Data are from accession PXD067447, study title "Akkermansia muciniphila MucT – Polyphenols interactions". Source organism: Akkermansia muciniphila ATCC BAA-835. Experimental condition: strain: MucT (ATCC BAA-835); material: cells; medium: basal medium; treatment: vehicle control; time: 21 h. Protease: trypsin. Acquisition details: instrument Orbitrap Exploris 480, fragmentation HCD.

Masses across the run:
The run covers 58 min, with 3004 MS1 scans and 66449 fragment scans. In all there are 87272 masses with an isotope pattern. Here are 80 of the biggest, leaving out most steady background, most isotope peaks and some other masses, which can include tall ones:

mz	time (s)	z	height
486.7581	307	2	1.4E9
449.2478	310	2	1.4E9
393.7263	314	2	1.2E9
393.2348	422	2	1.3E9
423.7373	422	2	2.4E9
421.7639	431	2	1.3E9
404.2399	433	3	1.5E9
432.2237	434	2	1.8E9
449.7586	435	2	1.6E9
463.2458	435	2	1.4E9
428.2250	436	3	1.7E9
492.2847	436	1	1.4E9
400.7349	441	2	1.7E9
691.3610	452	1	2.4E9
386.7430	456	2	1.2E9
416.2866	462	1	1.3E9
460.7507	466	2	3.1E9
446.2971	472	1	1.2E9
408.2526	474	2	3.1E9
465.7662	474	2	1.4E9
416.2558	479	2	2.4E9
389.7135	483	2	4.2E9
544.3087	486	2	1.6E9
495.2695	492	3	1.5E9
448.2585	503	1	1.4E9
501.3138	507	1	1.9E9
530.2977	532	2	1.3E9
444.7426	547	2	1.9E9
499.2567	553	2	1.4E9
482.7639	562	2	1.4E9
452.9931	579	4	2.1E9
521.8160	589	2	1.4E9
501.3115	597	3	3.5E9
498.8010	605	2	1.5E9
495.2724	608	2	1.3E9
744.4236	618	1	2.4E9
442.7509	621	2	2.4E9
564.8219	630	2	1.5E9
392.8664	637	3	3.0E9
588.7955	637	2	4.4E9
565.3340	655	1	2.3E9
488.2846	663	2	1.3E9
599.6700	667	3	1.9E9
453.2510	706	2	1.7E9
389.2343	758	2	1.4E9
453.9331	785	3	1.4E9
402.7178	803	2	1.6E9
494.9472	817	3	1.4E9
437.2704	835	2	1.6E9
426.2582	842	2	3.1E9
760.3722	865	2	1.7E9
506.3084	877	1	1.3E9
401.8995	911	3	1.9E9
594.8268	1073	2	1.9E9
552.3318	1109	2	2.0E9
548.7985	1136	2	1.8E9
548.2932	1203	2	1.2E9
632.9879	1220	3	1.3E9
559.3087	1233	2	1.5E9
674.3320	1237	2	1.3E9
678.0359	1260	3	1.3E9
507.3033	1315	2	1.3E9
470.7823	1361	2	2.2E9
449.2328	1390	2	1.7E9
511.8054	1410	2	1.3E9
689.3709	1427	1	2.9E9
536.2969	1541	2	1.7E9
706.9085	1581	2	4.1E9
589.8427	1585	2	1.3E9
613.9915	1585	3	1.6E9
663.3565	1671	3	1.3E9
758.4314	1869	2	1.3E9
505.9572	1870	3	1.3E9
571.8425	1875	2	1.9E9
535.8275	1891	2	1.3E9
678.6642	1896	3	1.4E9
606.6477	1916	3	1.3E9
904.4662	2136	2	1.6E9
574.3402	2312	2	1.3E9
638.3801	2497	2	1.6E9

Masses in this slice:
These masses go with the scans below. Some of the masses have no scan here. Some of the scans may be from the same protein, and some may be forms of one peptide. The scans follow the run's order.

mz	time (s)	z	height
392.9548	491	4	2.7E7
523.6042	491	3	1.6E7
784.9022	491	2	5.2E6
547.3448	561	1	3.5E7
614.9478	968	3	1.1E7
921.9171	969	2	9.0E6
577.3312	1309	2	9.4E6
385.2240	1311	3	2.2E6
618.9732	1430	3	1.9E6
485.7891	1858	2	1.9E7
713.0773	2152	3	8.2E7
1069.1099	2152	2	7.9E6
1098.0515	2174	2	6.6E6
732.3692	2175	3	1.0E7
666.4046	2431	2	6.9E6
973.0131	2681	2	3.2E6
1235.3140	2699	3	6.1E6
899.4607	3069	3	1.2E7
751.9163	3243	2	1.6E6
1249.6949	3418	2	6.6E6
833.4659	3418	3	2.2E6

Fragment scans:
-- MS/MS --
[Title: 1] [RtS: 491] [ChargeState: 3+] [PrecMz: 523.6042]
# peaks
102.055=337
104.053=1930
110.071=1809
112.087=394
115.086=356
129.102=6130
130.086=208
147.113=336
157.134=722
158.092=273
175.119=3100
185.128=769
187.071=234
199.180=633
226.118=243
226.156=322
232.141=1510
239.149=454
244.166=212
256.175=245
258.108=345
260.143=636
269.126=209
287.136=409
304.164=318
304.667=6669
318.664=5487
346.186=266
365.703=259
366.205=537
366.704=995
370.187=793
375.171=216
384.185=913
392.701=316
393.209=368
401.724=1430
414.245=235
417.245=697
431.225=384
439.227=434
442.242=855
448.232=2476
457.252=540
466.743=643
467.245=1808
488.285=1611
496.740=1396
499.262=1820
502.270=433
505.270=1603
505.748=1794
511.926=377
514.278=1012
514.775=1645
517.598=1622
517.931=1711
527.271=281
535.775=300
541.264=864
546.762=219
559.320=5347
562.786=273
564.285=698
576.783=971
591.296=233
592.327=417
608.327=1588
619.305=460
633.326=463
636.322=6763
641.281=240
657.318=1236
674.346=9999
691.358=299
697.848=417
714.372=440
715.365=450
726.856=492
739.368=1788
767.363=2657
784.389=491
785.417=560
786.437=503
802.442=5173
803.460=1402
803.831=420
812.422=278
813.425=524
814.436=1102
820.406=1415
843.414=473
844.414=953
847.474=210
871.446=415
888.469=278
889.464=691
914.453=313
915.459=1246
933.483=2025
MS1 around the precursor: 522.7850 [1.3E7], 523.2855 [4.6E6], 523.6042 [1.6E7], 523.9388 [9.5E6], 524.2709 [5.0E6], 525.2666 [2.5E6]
Interpreted peaks: y1 +R 175.119; y2 +E 304.164; y3 +I 417.245; y4 +A 488.285; y5 +A 559.320; y6 +D 674.346; y7 +K 802.442; y7 2+ 401.724; y8 +M 933.483; y8 2+ 467.245; y9 2+ +H 535.775; y10 2+ +G 564.285; y12 2+ +GE 657.318; b2 +VR 256.175; b4 +GE 442.242; b5 +G 499.262; b6 +H 636.322; b6 2+ 318.664; b7 +M 767.363; b7 2+ 384.185; b8 2+ +K 448.232; b9 2+ +D 505.748; b10 2+ +A 541.264; b11 2+ +A 576.783; b12 2+ +I 633.326; b13 2+ +E 697.848; y1-NH3 158.092; y2-NH3 287.136; y7-NH3 785.417; y7-NH3 2+ 393.209; y13-NH3 2+ 726.856; b2-NH3 239.149; b8-H2O 2+ 439.227; b9-H2O 2+ 496.740; a4 414.245; a6 608.327; a7 739.368; p-H2O 3+ 517.598; p-NH3 3+ 517.931; int AI-CO 157.134; int AI 185.128; int GE 187.071; int DAA 258.108; int MK 260.143; int MKD 375.171; Imm-E 102.055; Imm-M 104.053; Imm-H 110.071; Imm-R-NH3 112.087
Possible peptides:
* VRGEGHMKDAAIER	99%
Protein: Cell division protein FtsA (ftsA, B2ULV3)

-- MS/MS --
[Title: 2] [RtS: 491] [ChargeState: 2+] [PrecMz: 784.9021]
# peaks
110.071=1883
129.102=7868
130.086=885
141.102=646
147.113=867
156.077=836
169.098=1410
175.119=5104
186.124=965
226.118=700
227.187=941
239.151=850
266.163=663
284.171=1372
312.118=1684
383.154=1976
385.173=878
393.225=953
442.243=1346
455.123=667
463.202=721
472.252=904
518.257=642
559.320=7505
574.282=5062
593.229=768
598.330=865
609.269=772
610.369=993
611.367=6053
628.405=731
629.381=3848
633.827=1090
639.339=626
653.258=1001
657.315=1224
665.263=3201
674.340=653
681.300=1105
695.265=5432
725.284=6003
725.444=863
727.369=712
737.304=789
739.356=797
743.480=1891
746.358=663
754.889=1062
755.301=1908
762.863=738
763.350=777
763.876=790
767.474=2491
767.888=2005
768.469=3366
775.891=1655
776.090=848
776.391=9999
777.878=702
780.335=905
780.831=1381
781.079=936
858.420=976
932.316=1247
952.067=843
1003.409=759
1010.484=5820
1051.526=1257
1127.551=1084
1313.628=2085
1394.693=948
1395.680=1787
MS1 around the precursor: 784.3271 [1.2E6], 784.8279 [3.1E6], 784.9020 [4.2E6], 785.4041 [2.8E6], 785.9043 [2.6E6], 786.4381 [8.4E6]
Same neutral mass as scan 1, at another charge and at about the same time. Recurring here: that scan's b4, y1, y5, y6 and y12 2+.
Interpreted peaks: y1 +R 175.119; y5 559.320; y6 +D 674.340; y10 1127.551; y12 +GE 1313.628; y12 2+ 657.315; b4 442.243; b9 1010.484; b13 1394.693; b2-NH3 239.151; p-H2O 2+ 775.891; p-NH3 2+ 776.391; Imm-H 110.071
Possible peptides:
* VRGEGHMKDAAIER	90%
Protein: Cell division protein FtsA (ftsA, B2ULV3)

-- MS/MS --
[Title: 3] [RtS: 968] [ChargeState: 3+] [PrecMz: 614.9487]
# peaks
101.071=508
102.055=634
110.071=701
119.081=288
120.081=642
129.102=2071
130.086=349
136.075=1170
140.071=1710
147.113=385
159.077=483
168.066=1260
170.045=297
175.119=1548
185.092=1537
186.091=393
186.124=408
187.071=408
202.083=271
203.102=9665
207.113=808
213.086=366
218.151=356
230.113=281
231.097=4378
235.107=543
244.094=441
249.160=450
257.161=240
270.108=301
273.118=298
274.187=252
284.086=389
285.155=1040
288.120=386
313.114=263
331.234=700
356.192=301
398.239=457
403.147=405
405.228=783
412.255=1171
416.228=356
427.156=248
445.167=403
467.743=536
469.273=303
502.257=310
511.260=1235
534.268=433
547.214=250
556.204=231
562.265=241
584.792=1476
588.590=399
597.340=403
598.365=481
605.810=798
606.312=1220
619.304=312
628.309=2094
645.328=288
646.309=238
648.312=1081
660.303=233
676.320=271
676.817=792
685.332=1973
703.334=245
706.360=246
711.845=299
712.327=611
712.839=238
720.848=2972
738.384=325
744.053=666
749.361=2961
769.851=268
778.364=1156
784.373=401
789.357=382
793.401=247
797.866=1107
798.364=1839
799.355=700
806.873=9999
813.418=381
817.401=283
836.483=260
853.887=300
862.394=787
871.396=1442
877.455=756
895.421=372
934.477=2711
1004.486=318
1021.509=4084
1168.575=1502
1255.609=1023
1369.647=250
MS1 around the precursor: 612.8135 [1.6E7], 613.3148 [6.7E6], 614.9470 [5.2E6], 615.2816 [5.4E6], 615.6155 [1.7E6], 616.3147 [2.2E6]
Interpreted peaks: y1 +R 175.119; y2 +V 274.187; y3 +M 405.228; y4 +E 534.268; y5 +N 648.312; y6 +T 749.361; y7 +K 877.455; y8 +G 934.477; y8 2+ 467.743; y9 +S 1021.509; y9 2+ 511.260; y10 +F 1168.575; y10 2+ 584.792; y11 +S 1255.609; y11 2+ 628.309; y12 +N 1369.647; y12 2+ 685.332; y13 2+ +A 720.848; y14 2+ +D 778.364; y15 2+ +G 806.873; y16 2+ +E 871.396; b2 +TE 231.097; b3 +G 288.120; b4 +D 403.147; y2-NH3 257.161; y9-NH3 1004.486; y9-H2O 2+ 502.257; y11-H2O 2+ 619.304; y12-H2O 2+ 676.320; y12-NH3 2+ 676.817; y13-H2O 2+ 711.845; y14-NH3 2+ 769.851; y15-H2O 2+ 797.866; y15-NH3 2+ 798.364; y16-H2O 2+ 862.394; b2-H2O 213.086; b3-H2O 270.108; a2 203.102; int EG-CO 159.077; int GK 186.124; int EG 187.071; int NS 202.083; int SF-CO 207.113; int SF 235.107; int NE 244.094; int ANS 273.118; Imm-E 102.055; Imm-F 120.081
Possible peptides:
* TEGDANSFSGKTNEMVR	99%
Protein: Cell division protein FtsA (ftsA, B2ULV3)

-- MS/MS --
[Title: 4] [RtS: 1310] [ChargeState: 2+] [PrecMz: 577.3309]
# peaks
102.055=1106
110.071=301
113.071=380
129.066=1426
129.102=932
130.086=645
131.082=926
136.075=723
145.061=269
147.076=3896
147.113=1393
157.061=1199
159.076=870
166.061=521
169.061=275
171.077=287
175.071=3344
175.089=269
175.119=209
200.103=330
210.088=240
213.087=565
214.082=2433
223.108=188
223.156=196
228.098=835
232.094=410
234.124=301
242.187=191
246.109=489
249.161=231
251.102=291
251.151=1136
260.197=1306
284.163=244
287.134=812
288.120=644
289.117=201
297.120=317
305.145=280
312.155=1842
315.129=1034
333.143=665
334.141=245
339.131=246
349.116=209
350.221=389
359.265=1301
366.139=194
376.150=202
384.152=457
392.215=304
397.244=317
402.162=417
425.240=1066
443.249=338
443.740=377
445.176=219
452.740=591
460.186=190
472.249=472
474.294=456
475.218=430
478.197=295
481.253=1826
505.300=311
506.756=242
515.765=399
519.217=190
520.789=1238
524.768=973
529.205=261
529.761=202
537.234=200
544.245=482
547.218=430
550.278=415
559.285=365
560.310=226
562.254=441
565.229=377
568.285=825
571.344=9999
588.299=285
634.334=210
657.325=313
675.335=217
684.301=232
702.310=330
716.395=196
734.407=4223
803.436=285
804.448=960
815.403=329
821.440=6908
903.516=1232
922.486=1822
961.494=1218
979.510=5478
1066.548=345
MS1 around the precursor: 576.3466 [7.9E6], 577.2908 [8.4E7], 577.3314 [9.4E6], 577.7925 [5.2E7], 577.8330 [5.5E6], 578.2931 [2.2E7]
Interpreted peaks: y1 +K 147.113; y4 +GTS 392.215; y5 +I 505.300; y6 +E 634.334; y8 +GL 804.448; y9 +V 903.516; y10 2+ +H 520.789; b2 +IH 251.151; b3 +V 350.221; y1-H2O 129.102; y1-NH3 130.086; a2 223.156; Imm-E 102.055; Imm-H 110.071
Possible peptides:
* IHVGLEIGTSK	90%
Protein: Cell division protein FtsA (ftsA, B2ULV3)
Probably co-isolated: SSGTSYPDVLK (2+), giving b2 175.071; b3 232.094; y2 260.197; b4 333.143; y3 359.265; y4 474.294; y5 571.344; y6 734.407; y7 821.440; y8 922.486; y9 979.510; y10 1066.548

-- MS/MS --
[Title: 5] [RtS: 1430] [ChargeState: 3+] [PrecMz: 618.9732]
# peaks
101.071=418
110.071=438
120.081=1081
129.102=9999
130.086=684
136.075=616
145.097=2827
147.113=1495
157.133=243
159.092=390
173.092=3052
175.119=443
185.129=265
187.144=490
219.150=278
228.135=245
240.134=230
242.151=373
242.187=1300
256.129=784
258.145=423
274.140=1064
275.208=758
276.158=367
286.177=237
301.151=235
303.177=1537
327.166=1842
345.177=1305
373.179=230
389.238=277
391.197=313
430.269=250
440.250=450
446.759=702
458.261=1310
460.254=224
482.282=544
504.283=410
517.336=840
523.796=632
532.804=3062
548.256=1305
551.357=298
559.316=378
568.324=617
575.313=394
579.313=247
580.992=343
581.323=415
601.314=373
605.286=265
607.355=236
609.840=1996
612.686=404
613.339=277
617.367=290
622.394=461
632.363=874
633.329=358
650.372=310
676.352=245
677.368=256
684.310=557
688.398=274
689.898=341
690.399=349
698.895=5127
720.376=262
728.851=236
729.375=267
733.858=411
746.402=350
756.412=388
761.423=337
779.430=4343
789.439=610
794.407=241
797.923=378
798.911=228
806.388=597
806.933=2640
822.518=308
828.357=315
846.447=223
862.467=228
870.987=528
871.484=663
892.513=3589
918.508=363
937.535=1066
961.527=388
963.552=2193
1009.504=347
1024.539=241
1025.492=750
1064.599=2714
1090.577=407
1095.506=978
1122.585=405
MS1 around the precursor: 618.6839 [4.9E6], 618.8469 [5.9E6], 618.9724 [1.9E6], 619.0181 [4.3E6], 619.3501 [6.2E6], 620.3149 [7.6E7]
Interpreted peaks: y1 +R 175.119; y6 828.357; y9 +PGL 1095.506; y9 2+ 548.256; y10 2+ +N 605.286; y12 2+ +SA 684.310; y13 2+ +V 733.858; b3 +GAI 242.151; b6 +FVS 575.313; a2 101.071; Imm-H 110.071; Imm-F 120.081
Possible peptides:
* GAIFVSANPGLEHEEER	90%
Protein: AB hydrolase-1 domain-containing protein (Amuc_1017, B2UQV8)

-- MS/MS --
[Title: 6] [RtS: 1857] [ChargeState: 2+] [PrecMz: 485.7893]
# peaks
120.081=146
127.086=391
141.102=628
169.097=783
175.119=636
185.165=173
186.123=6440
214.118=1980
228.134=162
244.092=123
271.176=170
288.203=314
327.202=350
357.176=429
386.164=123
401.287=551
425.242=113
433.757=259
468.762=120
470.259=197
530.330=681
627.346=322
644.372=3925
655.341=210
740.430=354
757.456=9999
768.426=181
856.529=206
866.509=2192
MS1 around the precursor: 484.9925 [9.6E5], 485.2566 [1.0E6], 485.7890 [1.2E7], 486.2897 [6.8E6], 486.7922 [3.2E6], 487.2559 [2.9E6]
Interpreted peaks: y1 +R 175.119; y2 +I 288.203; y3 +I 401.287; y4 +E 530.330; y5 +N 644.372; y6 +L 757.456; y7 +V 856.529; b2 +NV 214.118; b3 +L 327.202; y2-NH3 271.176; y5-NH3 627.346; y6-NH3 740.430; a2 186.123; int LN 228.134; int NE 244.092; int LNE 357.176; int LNEI 470.259
Possible peptides:
* NVLNEIIR	99%
Protein: Cell division protein FtsA (ftsA, B2ULV3)

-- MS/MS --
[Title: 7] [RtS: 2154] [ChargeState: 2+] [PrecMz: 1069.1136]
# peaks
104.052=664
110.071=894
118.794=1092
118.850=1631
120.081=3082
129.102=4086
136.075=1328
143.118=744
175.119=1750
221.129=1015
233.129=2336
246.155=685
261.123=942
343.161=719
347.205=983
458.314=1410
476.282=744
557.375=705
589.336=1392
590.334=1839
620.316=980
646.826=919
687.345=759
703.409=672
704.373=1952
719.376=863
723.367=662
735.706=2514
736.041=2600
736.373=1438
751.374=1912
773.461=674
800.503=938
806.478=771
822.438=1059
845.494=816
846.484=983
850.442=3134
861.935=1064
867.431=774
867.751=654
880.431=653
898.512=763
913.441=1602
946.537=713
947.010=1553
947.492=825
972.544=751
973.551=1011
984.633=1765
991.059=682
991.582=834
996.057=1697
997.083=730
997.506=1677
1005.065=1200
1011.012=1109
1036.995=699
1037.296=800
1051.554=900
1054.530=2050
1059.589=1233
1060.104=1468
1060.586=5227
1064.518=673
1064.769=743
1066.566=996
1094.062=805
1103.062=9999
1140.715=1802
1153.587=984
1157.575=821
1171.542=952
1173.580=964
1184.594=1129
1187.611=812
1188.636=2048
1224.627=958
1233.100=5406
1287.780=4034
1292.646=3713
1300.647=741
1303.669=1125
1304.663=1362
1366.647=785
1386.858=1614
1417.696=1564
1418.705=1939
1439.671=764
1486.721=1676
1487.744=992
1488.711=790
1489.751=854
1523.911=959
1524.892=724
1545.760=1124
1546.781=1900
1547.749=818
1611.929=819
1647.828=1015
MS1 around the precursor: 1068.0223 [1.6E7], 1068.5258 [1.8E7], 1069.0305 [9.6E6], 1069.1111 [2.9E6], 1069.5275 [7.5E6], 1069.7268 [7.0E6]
Interpreted peaks: y5 557.375; y7 +SR 800.503; y9 +AI 984.633; y11 +GV 1140.715; y12 +F 1287.780; y13 +V 1386.858; y14 +H 1523.911; y19 2+ 991.059; b4 343.161; b8 751.374; b9 +V 850.442; b10 +F 997.506; b11 +G 1054.530; b12 +V 1153.587; b13 +A 1224.627; b19 2+ 946.537; b20 2+ +V 996.057; a2 129.102; p-H2O 2+ 1060.104; p-NH3 2+ 1060.586; Imm-H 110.071; Imm-F 120.081
Possible peptides:
* GVGELASHVFGVAISRPTLVK	99%
Protein: Cell division protein FtsA (ftsA, B2ULV3)

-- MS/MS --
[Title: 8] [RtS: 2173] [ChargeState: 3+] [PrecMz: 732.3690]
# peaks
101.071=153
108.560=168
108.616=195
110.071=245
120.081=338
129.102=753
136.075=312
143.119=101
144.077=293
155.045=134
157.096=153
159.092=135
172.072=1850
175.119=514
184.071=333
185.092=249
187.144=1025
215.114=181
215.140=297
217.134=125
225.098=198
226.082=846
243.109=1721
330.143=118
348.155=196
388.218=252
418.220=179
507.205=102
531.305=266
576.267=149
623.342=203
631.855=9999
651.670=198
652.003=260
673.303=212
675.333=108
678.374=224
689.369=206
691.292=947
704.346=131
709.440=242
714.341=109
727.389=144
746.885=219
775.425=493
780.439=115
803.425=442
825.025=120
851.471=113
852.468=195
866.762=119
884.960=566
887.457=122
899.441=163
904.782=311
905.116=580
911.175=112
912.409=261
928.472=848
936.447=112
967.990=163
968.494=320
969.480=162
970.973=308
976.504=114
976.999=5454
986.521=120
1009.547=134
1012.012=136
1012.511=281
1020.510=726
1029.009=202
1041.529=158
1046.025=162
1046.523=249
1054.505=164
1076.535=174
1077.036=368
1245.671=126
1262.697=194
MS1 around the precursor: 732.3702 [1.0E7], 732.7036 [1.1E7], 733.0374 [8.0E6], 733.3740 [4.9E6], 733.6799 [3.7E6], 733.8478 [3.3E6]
Interpreted peaks: y1 +R 175.119; y9 1009.547; y11 +PR 1262.697; y11 2+ 631.855; y12 2+ +D 689.369; y13 2+ +D 746.885; y14 2+ +L 803.425; y15 2+ +Y 884.960; y16 2+ +S 928.472; y17 2+ +P 976.999; y17 3+ 651.670; y18 2+ +A 1012.511; b2 +NG 172.072; b3 +A 243.109; y11-NH3 1245.671; y11-NH3 2+ 623.342; y17-H2O 2+ 967.990; b2-NH3 155.045; b3-H2O 225.098; b3-NH3 226.082; a2 144.077; a3 215.114; int PS-CO 157.096; int PS 185.092; int PSY-H2O 330.143; int PSY 348.155; int YLDD 507.205; int PSYLD 576.267; int PSYLDD 691.292; Imm-Y 136.075; y17 3+ isotope 652.003; y17-H2O 2+ isotope 968.494
Possible peptides:
* NGAPSYLDDPRYCTAIGLIR	99%
Protein: Cell division protein FtsA (ftsA, B2ULV3)

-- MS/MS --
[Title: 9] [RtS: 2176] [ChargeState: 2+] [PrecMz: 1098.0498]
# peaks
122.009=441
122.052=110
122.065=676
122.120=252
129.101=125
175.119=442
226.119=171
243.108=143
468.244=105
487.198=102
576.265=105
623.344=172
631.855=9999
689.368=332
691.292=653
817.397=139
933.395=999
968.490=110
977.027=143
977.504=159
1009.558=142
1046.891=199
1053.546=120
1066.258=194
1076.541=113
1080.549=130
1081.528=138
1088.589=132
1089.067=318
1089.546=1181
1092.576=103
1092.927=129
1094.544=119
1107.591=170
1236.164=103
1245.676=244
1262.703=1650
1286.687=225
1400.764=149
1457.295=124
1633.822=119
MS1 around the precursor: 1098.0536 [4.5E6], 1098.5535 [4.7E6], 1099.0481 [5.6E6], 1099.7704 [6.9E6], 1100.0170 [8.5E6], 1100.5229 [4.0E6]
The same neutral mass as scan 8, at another charge and at about the same time. The peaks in common include scan 8's b3, y1, y9, y11, y11 2+ and y12 2+.
Interpreted peaks: y1 +R 175.119; y9 1009.558; y11 +PR 1262.703; y11 2+ 631.855; y12 2+ +D 689.368; b3 +NGA 243.108; b9 933.395; y11-NH3 1245.676; y11-NH3 2+ 623.344; y17-NH3 2+ 968.490; p-NH3 2+ 1089.546; int GAP 226.119; int PSYLD 576.265; int PSYLDD 691.292
Possible peptides:
* NGAPSYLDDPRYCTAIGLIR	90%
Protein: Cell division protein FtsA (ftsA, B2ULV3)

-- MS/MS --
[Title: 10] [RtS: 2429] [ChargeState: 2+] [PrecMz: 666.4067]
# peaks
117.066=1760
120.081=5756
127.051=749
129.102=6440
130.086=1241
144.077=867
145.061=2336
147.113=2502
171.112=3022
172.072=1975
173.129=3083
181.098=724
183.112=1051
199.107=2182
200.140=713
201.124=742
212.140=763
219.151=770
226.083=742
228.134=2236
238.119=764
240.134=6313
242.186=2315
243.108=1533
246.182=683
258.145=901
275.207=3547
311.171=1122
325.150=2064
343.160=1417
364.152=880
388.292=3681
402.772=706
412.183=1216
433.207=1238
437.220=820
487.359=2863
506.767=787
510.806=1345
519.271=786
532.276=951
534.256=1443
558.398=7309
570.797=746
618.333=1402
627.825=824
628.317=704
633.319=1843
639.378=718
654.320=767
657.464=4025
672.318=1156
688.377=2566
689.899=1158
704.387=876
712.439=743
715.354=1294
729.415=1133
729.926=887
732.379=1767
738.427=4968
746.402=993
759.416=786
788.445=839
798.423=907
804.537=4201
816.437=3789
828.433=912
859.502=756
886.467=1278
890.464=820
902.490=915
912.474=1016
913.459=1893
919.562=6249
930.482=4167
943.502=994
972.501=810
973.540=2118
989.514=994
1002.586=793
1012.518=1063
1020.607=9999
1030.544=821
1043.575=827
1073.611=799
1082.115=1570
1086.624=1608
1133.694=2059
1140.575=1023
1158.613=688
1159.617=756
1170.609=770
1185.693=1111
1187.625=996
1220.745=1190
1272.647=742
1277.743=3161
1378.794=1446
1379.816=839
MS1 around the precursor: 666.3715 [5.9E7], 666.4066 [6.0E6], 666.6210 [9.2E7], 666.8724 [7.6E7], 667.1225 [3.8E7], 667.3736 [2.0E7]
Interpreted peaks: y1 +K 147.113; y2 +V 246.182; b6 712.439; b7 +F 859.502; b8 +N 973.540; b9 +L 1086.624; b10 +V 1185.693; y1-H2O 129.102; y1-NH3 130.086; Imm-F 120.081
Possible peptides:
* SRLLEIFNLVK	85%
Protein: Cell division protein FtsA (ftsA, B2ULV3)
Probably co-isolated: GSLNGASFRVPTPTGSLTDFVAVLKK (4+), giving b2 145.061; b3 258.145; y2 275.207; y3 388.292; y4 487.359; y5 558.398; y6 657.464; y7 804.537; y8 919.562; b10 989.514; y9 1020.607; y10 1133.694; y12 1277.743; y13 1378.794

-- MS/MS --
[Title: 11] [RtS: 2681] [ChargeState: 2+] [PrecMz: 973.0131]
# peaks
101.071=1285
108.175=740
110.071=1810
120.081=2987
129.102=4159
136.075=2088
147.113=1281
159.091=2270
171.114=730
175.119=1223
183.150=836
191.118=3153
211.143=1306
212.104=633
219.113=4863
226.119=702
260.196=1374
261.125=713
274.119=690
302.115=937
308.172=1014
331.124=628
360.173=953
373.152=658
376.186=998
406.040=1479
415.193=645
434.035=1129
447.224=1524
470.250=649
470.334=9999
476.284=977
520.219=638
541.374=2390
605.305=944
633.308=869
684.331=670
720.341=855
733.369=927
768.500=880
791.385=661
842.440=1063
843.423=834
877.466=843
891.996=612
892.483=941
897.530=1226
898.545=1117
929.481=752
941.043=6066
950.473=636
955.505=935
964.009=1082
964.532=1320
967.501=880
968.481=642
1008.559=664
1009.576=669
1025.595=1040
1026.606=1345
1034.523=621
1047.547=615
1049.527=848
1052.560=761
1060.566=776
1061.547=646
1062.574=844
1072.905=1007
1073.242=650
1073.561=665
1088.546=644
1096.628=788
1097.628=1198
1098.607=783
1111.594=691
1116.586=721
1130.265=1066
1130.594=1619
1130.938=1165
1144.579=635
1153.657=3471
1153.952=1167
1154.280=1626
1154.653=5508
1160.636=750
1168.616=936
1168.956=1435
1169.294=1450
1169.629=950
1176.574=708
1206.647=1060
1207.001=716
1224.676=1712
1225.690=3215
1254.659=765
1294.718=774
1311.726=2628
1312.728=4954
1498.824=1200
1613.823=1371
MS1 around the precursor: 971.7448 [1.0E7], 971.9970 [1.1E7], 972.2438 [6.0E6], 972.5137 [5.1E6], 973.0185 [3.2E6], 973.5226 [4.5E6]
Interpreted peaks: y1 +K 147.113; y2 +L 260.196; y4 +PL 470.334; y5 +A 541.374; y7 +NL 768.500; y8 +E 897.530; y9 +Q 1025.595; y10 +A 1096.628; y11 +G 1153.657; y12 +A 1224.676; y13 +S 1311.726; b2 +AF 219.113; b4 +ID 447.224; b5 +W 633.308; b6 +S 720.341; b7 +A 791.385; y1-H2O 129.102; y9-NH3 1008.559; y13-NH3 1294.718; a2 191.118; a5 605.305; p-NH3 2+ 964.009; int FID 376.186; Imm-Q 101.071; Imm-F 120.081; Imm-W 159.091; y9 isotope 1026.606; y10 isotope 1097.628; y11 isotope 1154.653; y12 isotope 1225.690; y13 isotope 1312.728
Possible peptides:
* AFIDWSAGAQENLAPLLK picked at isotope +1	90%
* AFIDWSAGAQ[+0.9840]ENLAPLLK	5%
Deamidation and a 13C precursor both add about 1 Da.
Protein: AB hydrolase-1 domain-containing protein (Amuc_1017, B2UQV8)

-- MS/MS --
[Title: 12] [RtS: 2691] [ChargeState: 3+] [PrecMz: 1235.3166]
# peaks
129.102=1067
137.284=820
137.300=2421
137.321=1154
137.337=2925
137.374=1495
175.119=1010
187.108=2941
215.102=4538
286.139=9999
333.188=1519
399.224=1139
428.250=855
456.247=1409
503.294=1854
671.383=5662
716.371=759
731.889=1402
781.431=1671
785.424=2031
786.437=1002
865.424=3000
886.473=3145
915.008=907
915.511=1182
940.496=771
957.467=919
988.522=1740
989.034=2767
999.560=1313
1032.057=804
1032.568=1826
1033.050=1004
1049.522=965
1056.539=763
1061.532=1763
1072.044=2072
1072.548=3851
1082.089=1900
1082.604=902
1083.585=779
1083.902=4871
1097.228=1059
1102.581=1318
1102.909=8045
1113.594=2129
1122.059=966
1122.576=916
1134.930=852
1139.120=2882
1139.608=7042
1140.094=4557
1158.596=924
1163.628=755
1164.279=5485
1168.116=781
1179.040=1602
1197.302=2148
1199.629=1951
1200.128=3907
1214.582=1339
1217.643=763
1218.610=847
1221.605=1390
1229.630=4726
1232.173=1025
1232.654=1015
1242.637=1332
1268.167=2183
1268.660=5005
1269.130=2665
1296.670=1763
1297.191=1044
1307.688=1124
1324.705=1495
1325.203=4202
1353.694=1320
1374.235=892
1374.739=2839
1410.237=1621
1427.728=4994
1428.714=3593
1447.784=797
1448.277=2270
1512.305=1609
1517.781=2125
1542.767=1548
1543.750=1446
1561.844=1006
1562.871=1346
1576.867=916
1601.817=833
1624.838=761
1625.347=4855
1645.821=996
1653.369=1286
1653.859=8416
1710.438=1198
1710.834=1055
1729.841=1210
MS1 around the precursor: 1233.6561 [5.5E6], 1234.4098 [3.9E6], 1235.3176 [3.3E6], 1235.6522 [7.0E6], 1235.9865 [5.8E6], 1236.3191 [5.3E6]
Interpreted peaks: y1 +R 175.119; y3 +TG 333.188; y5 +GL 503.294; y7 +PA 671.383; y8 +N 785.424; y9 +T 886.473; y10 +L 999.560; y11 +N 1113.594; y12 +E 1242.637; y14 +GQ 1427.728; y15 +D 1542.767; y21 2+ 1072.044; y23 2+ +RV 1199.629; y24 2+ +H 1268.167; y25 2+ +L 1324.705; y26 2+ +V 1374.235; y27 2+ +F 1447.784; y30 2+ +PEQ 1624.838; y31 2+ +G 1653.369; b2 +DV 215.102; b3 +A 286.139; b4 +L 399.224; b5 +G 456.247; b9 957.467; b10 +V 1056.539; b13 2+ +LHR 731.889; b14 +V 1561.844; b14 2+ 781.431; b17 2+ +PGL 915.008; b19 2+ +FS 1032.057; b21 2+ +VD 1139.120; y13-NH3 1353.694; y17-H2O 1710.834; b22-H2O 2+ 1158.596; a2 187.108; a5 428.250; p-NH3 3+ 1229.630; b17 2+ isotope 915.511; y21 2+ isotope 1072.548; y23 2+ isotope 1200.128; y24 2+ isotope 1268.660; y25 2+ isotope 1325.203; y26 2+ isotope 1374.739; y27 2+ isotope 1448.277
Possible peptides:
* DVALGPEQFVLHRVPGLFSVDGQENLTNPAGLTGR	99%
Protein: Cell division protein FtsA (ftsA, B2ULV3)

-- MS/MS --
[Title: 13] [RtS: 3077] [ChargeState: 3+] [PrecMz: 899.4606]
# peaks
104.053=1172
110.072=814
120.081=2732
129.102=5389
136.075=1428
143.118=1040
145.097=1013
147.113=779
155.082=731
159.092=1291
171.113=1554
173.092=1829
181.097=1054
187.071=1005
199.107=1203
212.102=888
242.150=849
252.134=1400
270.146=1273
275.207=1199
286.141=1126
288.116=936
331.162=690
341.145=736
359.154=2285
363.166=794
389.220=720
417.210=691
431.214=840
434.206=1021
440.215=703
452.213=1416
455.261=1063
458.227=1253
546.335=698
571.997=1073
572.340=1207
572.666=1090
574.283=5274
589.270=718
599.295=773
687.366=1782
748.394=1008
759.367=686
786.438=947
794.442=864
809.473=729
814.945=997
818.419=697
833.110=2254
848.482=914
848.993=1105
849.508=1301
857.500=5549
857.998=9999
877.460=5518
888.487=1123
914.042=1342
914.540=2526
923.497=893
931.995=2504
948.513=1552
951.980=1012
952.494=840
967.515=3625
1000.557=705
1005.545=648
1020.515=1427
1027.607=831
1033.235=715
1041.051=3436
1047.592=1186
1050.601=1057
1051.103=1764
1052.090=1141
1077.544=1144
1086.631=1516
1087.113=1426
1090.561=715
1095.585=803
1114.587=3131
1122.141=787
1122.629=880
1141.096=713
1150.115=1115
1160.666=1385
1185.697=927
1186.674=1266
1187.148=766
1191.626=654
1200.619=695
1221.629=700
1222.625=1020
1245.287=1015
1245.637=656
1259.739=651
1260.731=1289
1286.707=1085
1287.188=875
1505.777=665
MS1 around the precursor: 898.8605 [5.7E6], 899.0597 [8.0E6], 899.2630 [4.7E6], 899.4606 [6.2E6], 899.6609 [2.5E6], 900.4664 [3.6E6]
Interpreted peaks: y7 877.460; y8 +K 1005.545; y9 +W 1191.626; y17 2+ 951.980; y18 2+ +H 1020.515; b3 +MLW 431.214; b6 +LLH 794.442; b11 1222.625; b14 +PAD 1505.777; b13-NH3 2+ 687.366; Imm-M 104.053; Imm-H 110.072; Imm-F 120.081; Imm-W 159.092
Possible peptides:
* MLWLLHGNLGSPADWKPVMDFLR	90%
Protein: AB hydrolase-1 domain-containing protein (Amuc_1017, B2UQV8)

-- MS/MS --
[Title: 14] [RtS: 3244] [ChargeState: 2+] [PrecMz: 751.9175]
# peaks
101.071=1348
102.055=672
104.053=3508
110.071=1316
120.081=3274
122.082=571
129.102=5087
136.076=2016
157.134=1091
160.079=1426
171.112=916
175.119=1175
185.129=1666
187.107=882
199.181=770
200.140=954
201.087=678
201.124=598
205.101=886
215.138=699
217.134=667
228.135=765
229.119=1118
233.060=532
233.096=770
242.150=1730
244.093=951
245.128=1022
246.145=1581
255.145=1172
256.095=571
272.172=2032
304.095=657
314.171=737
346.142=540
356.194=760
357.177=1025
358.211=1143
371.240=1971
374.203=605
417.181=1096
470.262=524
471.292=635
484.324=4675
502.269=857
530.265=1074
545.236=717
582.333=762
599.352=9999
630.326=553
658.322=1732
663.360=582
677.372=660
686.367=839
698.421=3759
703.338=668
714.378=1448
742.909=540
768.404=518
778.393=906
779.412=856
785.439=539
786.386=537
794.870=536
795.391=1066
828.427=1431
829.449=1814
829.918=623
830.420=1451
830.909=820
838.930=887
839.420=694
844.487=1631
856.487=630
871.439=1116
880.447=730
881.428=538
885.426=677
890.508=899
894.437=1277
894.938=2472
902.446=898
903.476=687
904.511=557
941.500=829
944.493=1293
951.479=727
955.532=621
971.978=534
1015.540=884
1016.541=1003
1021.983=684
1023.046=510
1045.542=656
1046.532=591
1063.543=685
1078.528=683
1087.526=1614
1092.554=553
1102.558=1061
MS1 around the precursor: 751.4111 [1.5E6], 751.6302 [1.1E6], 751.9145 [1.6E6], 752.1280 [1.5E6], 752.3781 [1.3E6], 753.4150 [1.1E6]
Interpreted peaks: y2 +NL 246.145; y3 +Q 374.203; y7 844.487; b2 +LA 185.129; b3 +E 314.171; b4 +C 417.181; b5 +L 530.265; b6 +Q 658.322; b8 +PF 902.446; y2-H2O 228.135; y2-NH3 229.119; y3-H2O 356.194; y3-NH3 357.177; y4-NH3 470.262; y8-NH3 955.532; b8-NH3 885.426; a2 157.134; a5 502.269; a6 630.326; Imm-Q 101.071; Imm-E 102.055; Imm-F 120.081
Possible peptides:
* LAECLQPFILQNL picked at isotope +1	90%
Protein: AB hydrolase-1 domain-containing protein (Amuc_1017, B2UQV8)

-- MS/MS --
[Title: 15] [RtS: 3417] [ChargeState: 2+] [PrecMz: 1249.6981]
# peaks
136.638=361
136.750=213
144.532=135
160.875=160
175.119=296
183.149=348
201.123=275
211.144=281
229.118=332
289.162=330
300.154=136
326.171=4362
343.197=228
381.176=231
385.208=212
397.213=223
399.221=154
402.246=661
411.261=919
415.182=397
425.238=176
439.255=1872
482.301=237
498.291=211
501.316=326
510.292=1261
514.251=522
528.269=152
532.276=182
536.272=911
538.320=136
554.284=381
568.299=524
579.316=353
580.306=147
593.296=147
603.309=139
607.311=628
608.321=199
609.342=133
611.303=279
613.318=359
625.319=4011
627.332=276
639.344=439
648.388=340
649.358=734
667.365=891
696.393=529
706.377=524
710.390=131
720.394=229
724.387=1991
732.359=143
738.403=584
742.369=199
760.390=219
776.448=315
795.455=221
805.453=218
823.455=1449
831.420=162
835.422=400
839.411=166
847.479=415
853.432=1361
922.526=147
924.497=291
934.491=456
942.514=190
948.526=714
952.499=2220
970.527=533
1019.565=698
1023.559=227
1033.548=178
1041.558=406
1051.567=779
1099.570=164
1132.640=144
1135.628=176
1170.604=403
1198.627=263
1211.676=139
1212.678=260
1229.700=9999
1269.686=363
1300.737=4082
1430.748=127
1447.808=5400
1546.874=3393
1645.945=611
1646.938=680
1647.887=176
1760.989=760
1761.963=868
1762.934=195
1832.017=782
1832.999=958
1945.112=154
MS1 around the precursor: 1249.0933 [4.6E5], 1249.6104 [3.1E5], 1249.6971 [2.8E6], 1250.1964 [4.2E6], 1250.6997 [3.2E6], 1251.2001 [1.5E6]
Interpreted peaks: y1 +R 175.119; y2 +N 289.162; y3 +L 402.246; y4 +V 501.316; y5 +F 648.388; y6 +Q 776.448; y7 +A 847.479; y8 +T 948.526; y9 +A 1019.565; y10 +I 1132.640; y11 +P 1229.700; y12 +A 1300.737; y13 +F 1447.808; y14 +V 1546.874; y15 +V 1645.945; y17 +AD 1832.017; y21 2+ 1135.628; b2 +EV 229.118; b3 +P 326.171; b4 +L 439.255; b5 +D 554.284; b6 +I 667.365; b7 +A 738.403; b8 +D 853.432; b9 +V 952.499; b10 +V 1051.567; b11 +F 1198.627; y11-NH3 1212.678; b5-H2O 536.272; b6-H2O 649.358; b7-H2O 720.394; b8-H2O 835.422; b9-H2O 934.491; b10-H2O 1033.548; a2 201.123; a4 411.261; int PL-CO 183.149; int PL 211.144; int DIA 300.154; int ADVV 385.208; int IADV 399.221; int DIAD 415.182; int VPLD 425.238; int PLDIA 510.292; int PLDIAD 625.319; y15 isotope 1646.938
Possible peptides:
* EVPLDIADVVFAPIATAQFVLNR	90%
Protein: Cell division protein FtsA (ftsA, B2ULV3)

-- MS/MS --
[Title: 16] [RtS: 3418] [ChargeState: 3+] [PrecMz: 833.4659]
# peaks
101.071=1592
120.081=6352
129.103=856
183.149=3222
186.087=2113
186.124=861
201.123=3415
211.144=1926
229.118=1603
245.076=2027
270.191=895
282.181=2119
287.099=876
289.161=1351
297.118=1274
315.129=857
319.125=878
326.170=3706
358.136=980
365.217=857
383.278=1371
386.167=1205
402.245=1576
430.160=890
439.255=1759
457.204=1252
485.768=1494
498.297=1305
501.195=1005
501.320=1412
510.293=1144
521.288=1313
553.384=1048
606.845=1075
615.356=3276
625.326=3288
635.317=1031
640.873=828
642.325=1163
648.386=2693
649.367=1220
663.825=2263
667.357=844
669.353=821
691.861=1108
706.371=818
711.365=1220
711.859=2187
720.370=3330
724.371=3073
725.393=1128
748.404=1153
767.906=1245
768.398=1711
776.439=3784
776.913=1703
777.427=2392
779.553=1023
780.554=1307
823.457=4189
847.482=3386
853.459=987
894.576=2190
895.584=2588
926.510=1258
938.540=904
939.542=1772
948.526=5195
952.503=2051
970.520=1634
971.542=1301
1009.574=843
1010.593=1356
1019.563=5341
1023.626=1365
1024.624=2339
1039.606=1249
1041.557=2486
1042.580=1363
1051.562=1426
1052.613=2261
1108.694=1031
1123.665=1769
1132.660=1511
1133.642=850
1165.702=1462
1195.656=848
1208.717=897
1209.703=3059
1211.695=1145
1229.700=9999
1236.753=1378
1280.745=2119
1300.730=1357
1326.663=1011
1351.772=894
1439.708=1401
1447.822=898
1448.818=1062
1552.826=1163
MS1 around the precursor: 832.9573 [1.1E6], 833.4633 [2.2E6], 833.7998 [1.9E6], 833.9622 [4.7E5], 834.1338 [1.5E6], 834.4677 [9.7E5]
The same neutral mass as scan 15, at another charge and at about the same time. The peaks in common include scan 15's y6, y7, y8, y9, y10, y11, y12 and y13.
Interpreted peaks: y2 +NR 289.161; y3 +L 402.245; y4 +V 501.320; y5 +F 648.386; y6 +Q 776.439; y7 +A 847.482; y8 +T 948.526; y9 +A 1019.563; y9 2+ 510.293; y10 +I 1132.660; y11 +P 1229.700; y11 2+ 615.356; y12 +A 1300.730; y13 +F 1447.822; b2 +EV 229.118; b3 +P 326.170; b4 +L 439.255; b6 +DI 667.357; b9 +ADV 952.503; b10 +V 1051.562; y11-H2O 1211.695; y11-NH3 2+ 606.845; b6-H2O 649.367; a2 201.123; int API 282.181; Imm-Q 101.071; Imm-F 120.081; y13 isotope 1448.818
Possible peptides:
* EVPLDIADVVFAPIATAQFVLNR	90%
Protein: Cell division protein FtsA (ftsA, B2ULV3)

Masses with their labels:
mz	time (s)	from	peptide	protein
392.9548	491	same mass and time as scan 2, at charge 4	VRGEGHMKDAAIER	ftsA
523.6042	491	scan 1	VRGEGHMKDAAIER	ftsA
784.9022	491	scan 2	VRGEGHMKDAAIER	ftsA
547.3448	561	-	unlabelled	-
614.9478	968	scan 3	TEGDANSFSGKTNEMVR	ftsA
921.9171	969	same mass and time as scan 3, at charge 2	TEGDANSFSGKTNEMVR	ftsA
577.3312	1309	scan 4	IHVGLEIGTSK	ftsA
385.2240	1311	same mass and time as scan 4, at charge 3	IHVGLEIGTSK	ftsA
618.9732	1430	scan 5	GAIFVSANPGLEHEEER	AB hydrolase-1 domain-containing protein (B2UQV8)
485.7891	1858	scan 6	NVLNEIIR	ftsA
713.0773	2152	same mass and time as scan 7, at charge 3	GVGELASHVFGVAISRPTLVK	ftsA
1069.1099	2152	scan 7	GVGELASHVFGVAISRPTLVK	ftsA
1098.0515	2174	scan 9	NGAPSYLDDPRYCTAIGLIR	ftsA
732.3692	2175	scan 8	NGAPSYLDDPRYCTAIGLIR	ftsA
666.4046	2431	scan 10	SRLLEIFNLVK	ftsA
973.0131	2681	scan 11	AFIDWSAGAQENLAPLLK picked at isotope +1	AB hydrolase-1 domain-containing protein (B2UQV8)
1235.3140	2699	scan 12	DVALGPEQFVLHRVPGLFSVDGQENLTNPAGLTGR	ftsA
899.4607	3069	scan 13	MLWLLHGNLGSPADWKPVMDFLR	AB hydrolase-1 domain-containing protein (B2UQV8)
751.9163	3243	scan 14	LAECLQPFILQNL picked at isotope +1	AB hydrolase-1 domain-containing protein (B2UQV8)
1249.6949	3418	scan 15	EVPLDIADVVFAPIATAQFVLNR	ftsA
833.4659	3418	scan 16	EVPLDIADVVFAPIATAQFVLNR	ftsA

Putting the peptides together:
- Scans 1, 2, 3, 4, 6, 7, 8, 9, 10, 12, 15 and 16: 9 peptides of Cell division protein FtsA (ftsA, B2ULV3). These scans cover residues 6-16, 117-151, 176-198, 259-308 and 335-375 of its 403 residues.
- Scans 5, 11, 13 and 14: 4 peptides of AB hydrolase-1 domain-containing protein (Amuc_1017, B2UQV8). These scans cover residues 1-23, 88-104, 158-175 and 222-234 of its 234 residues.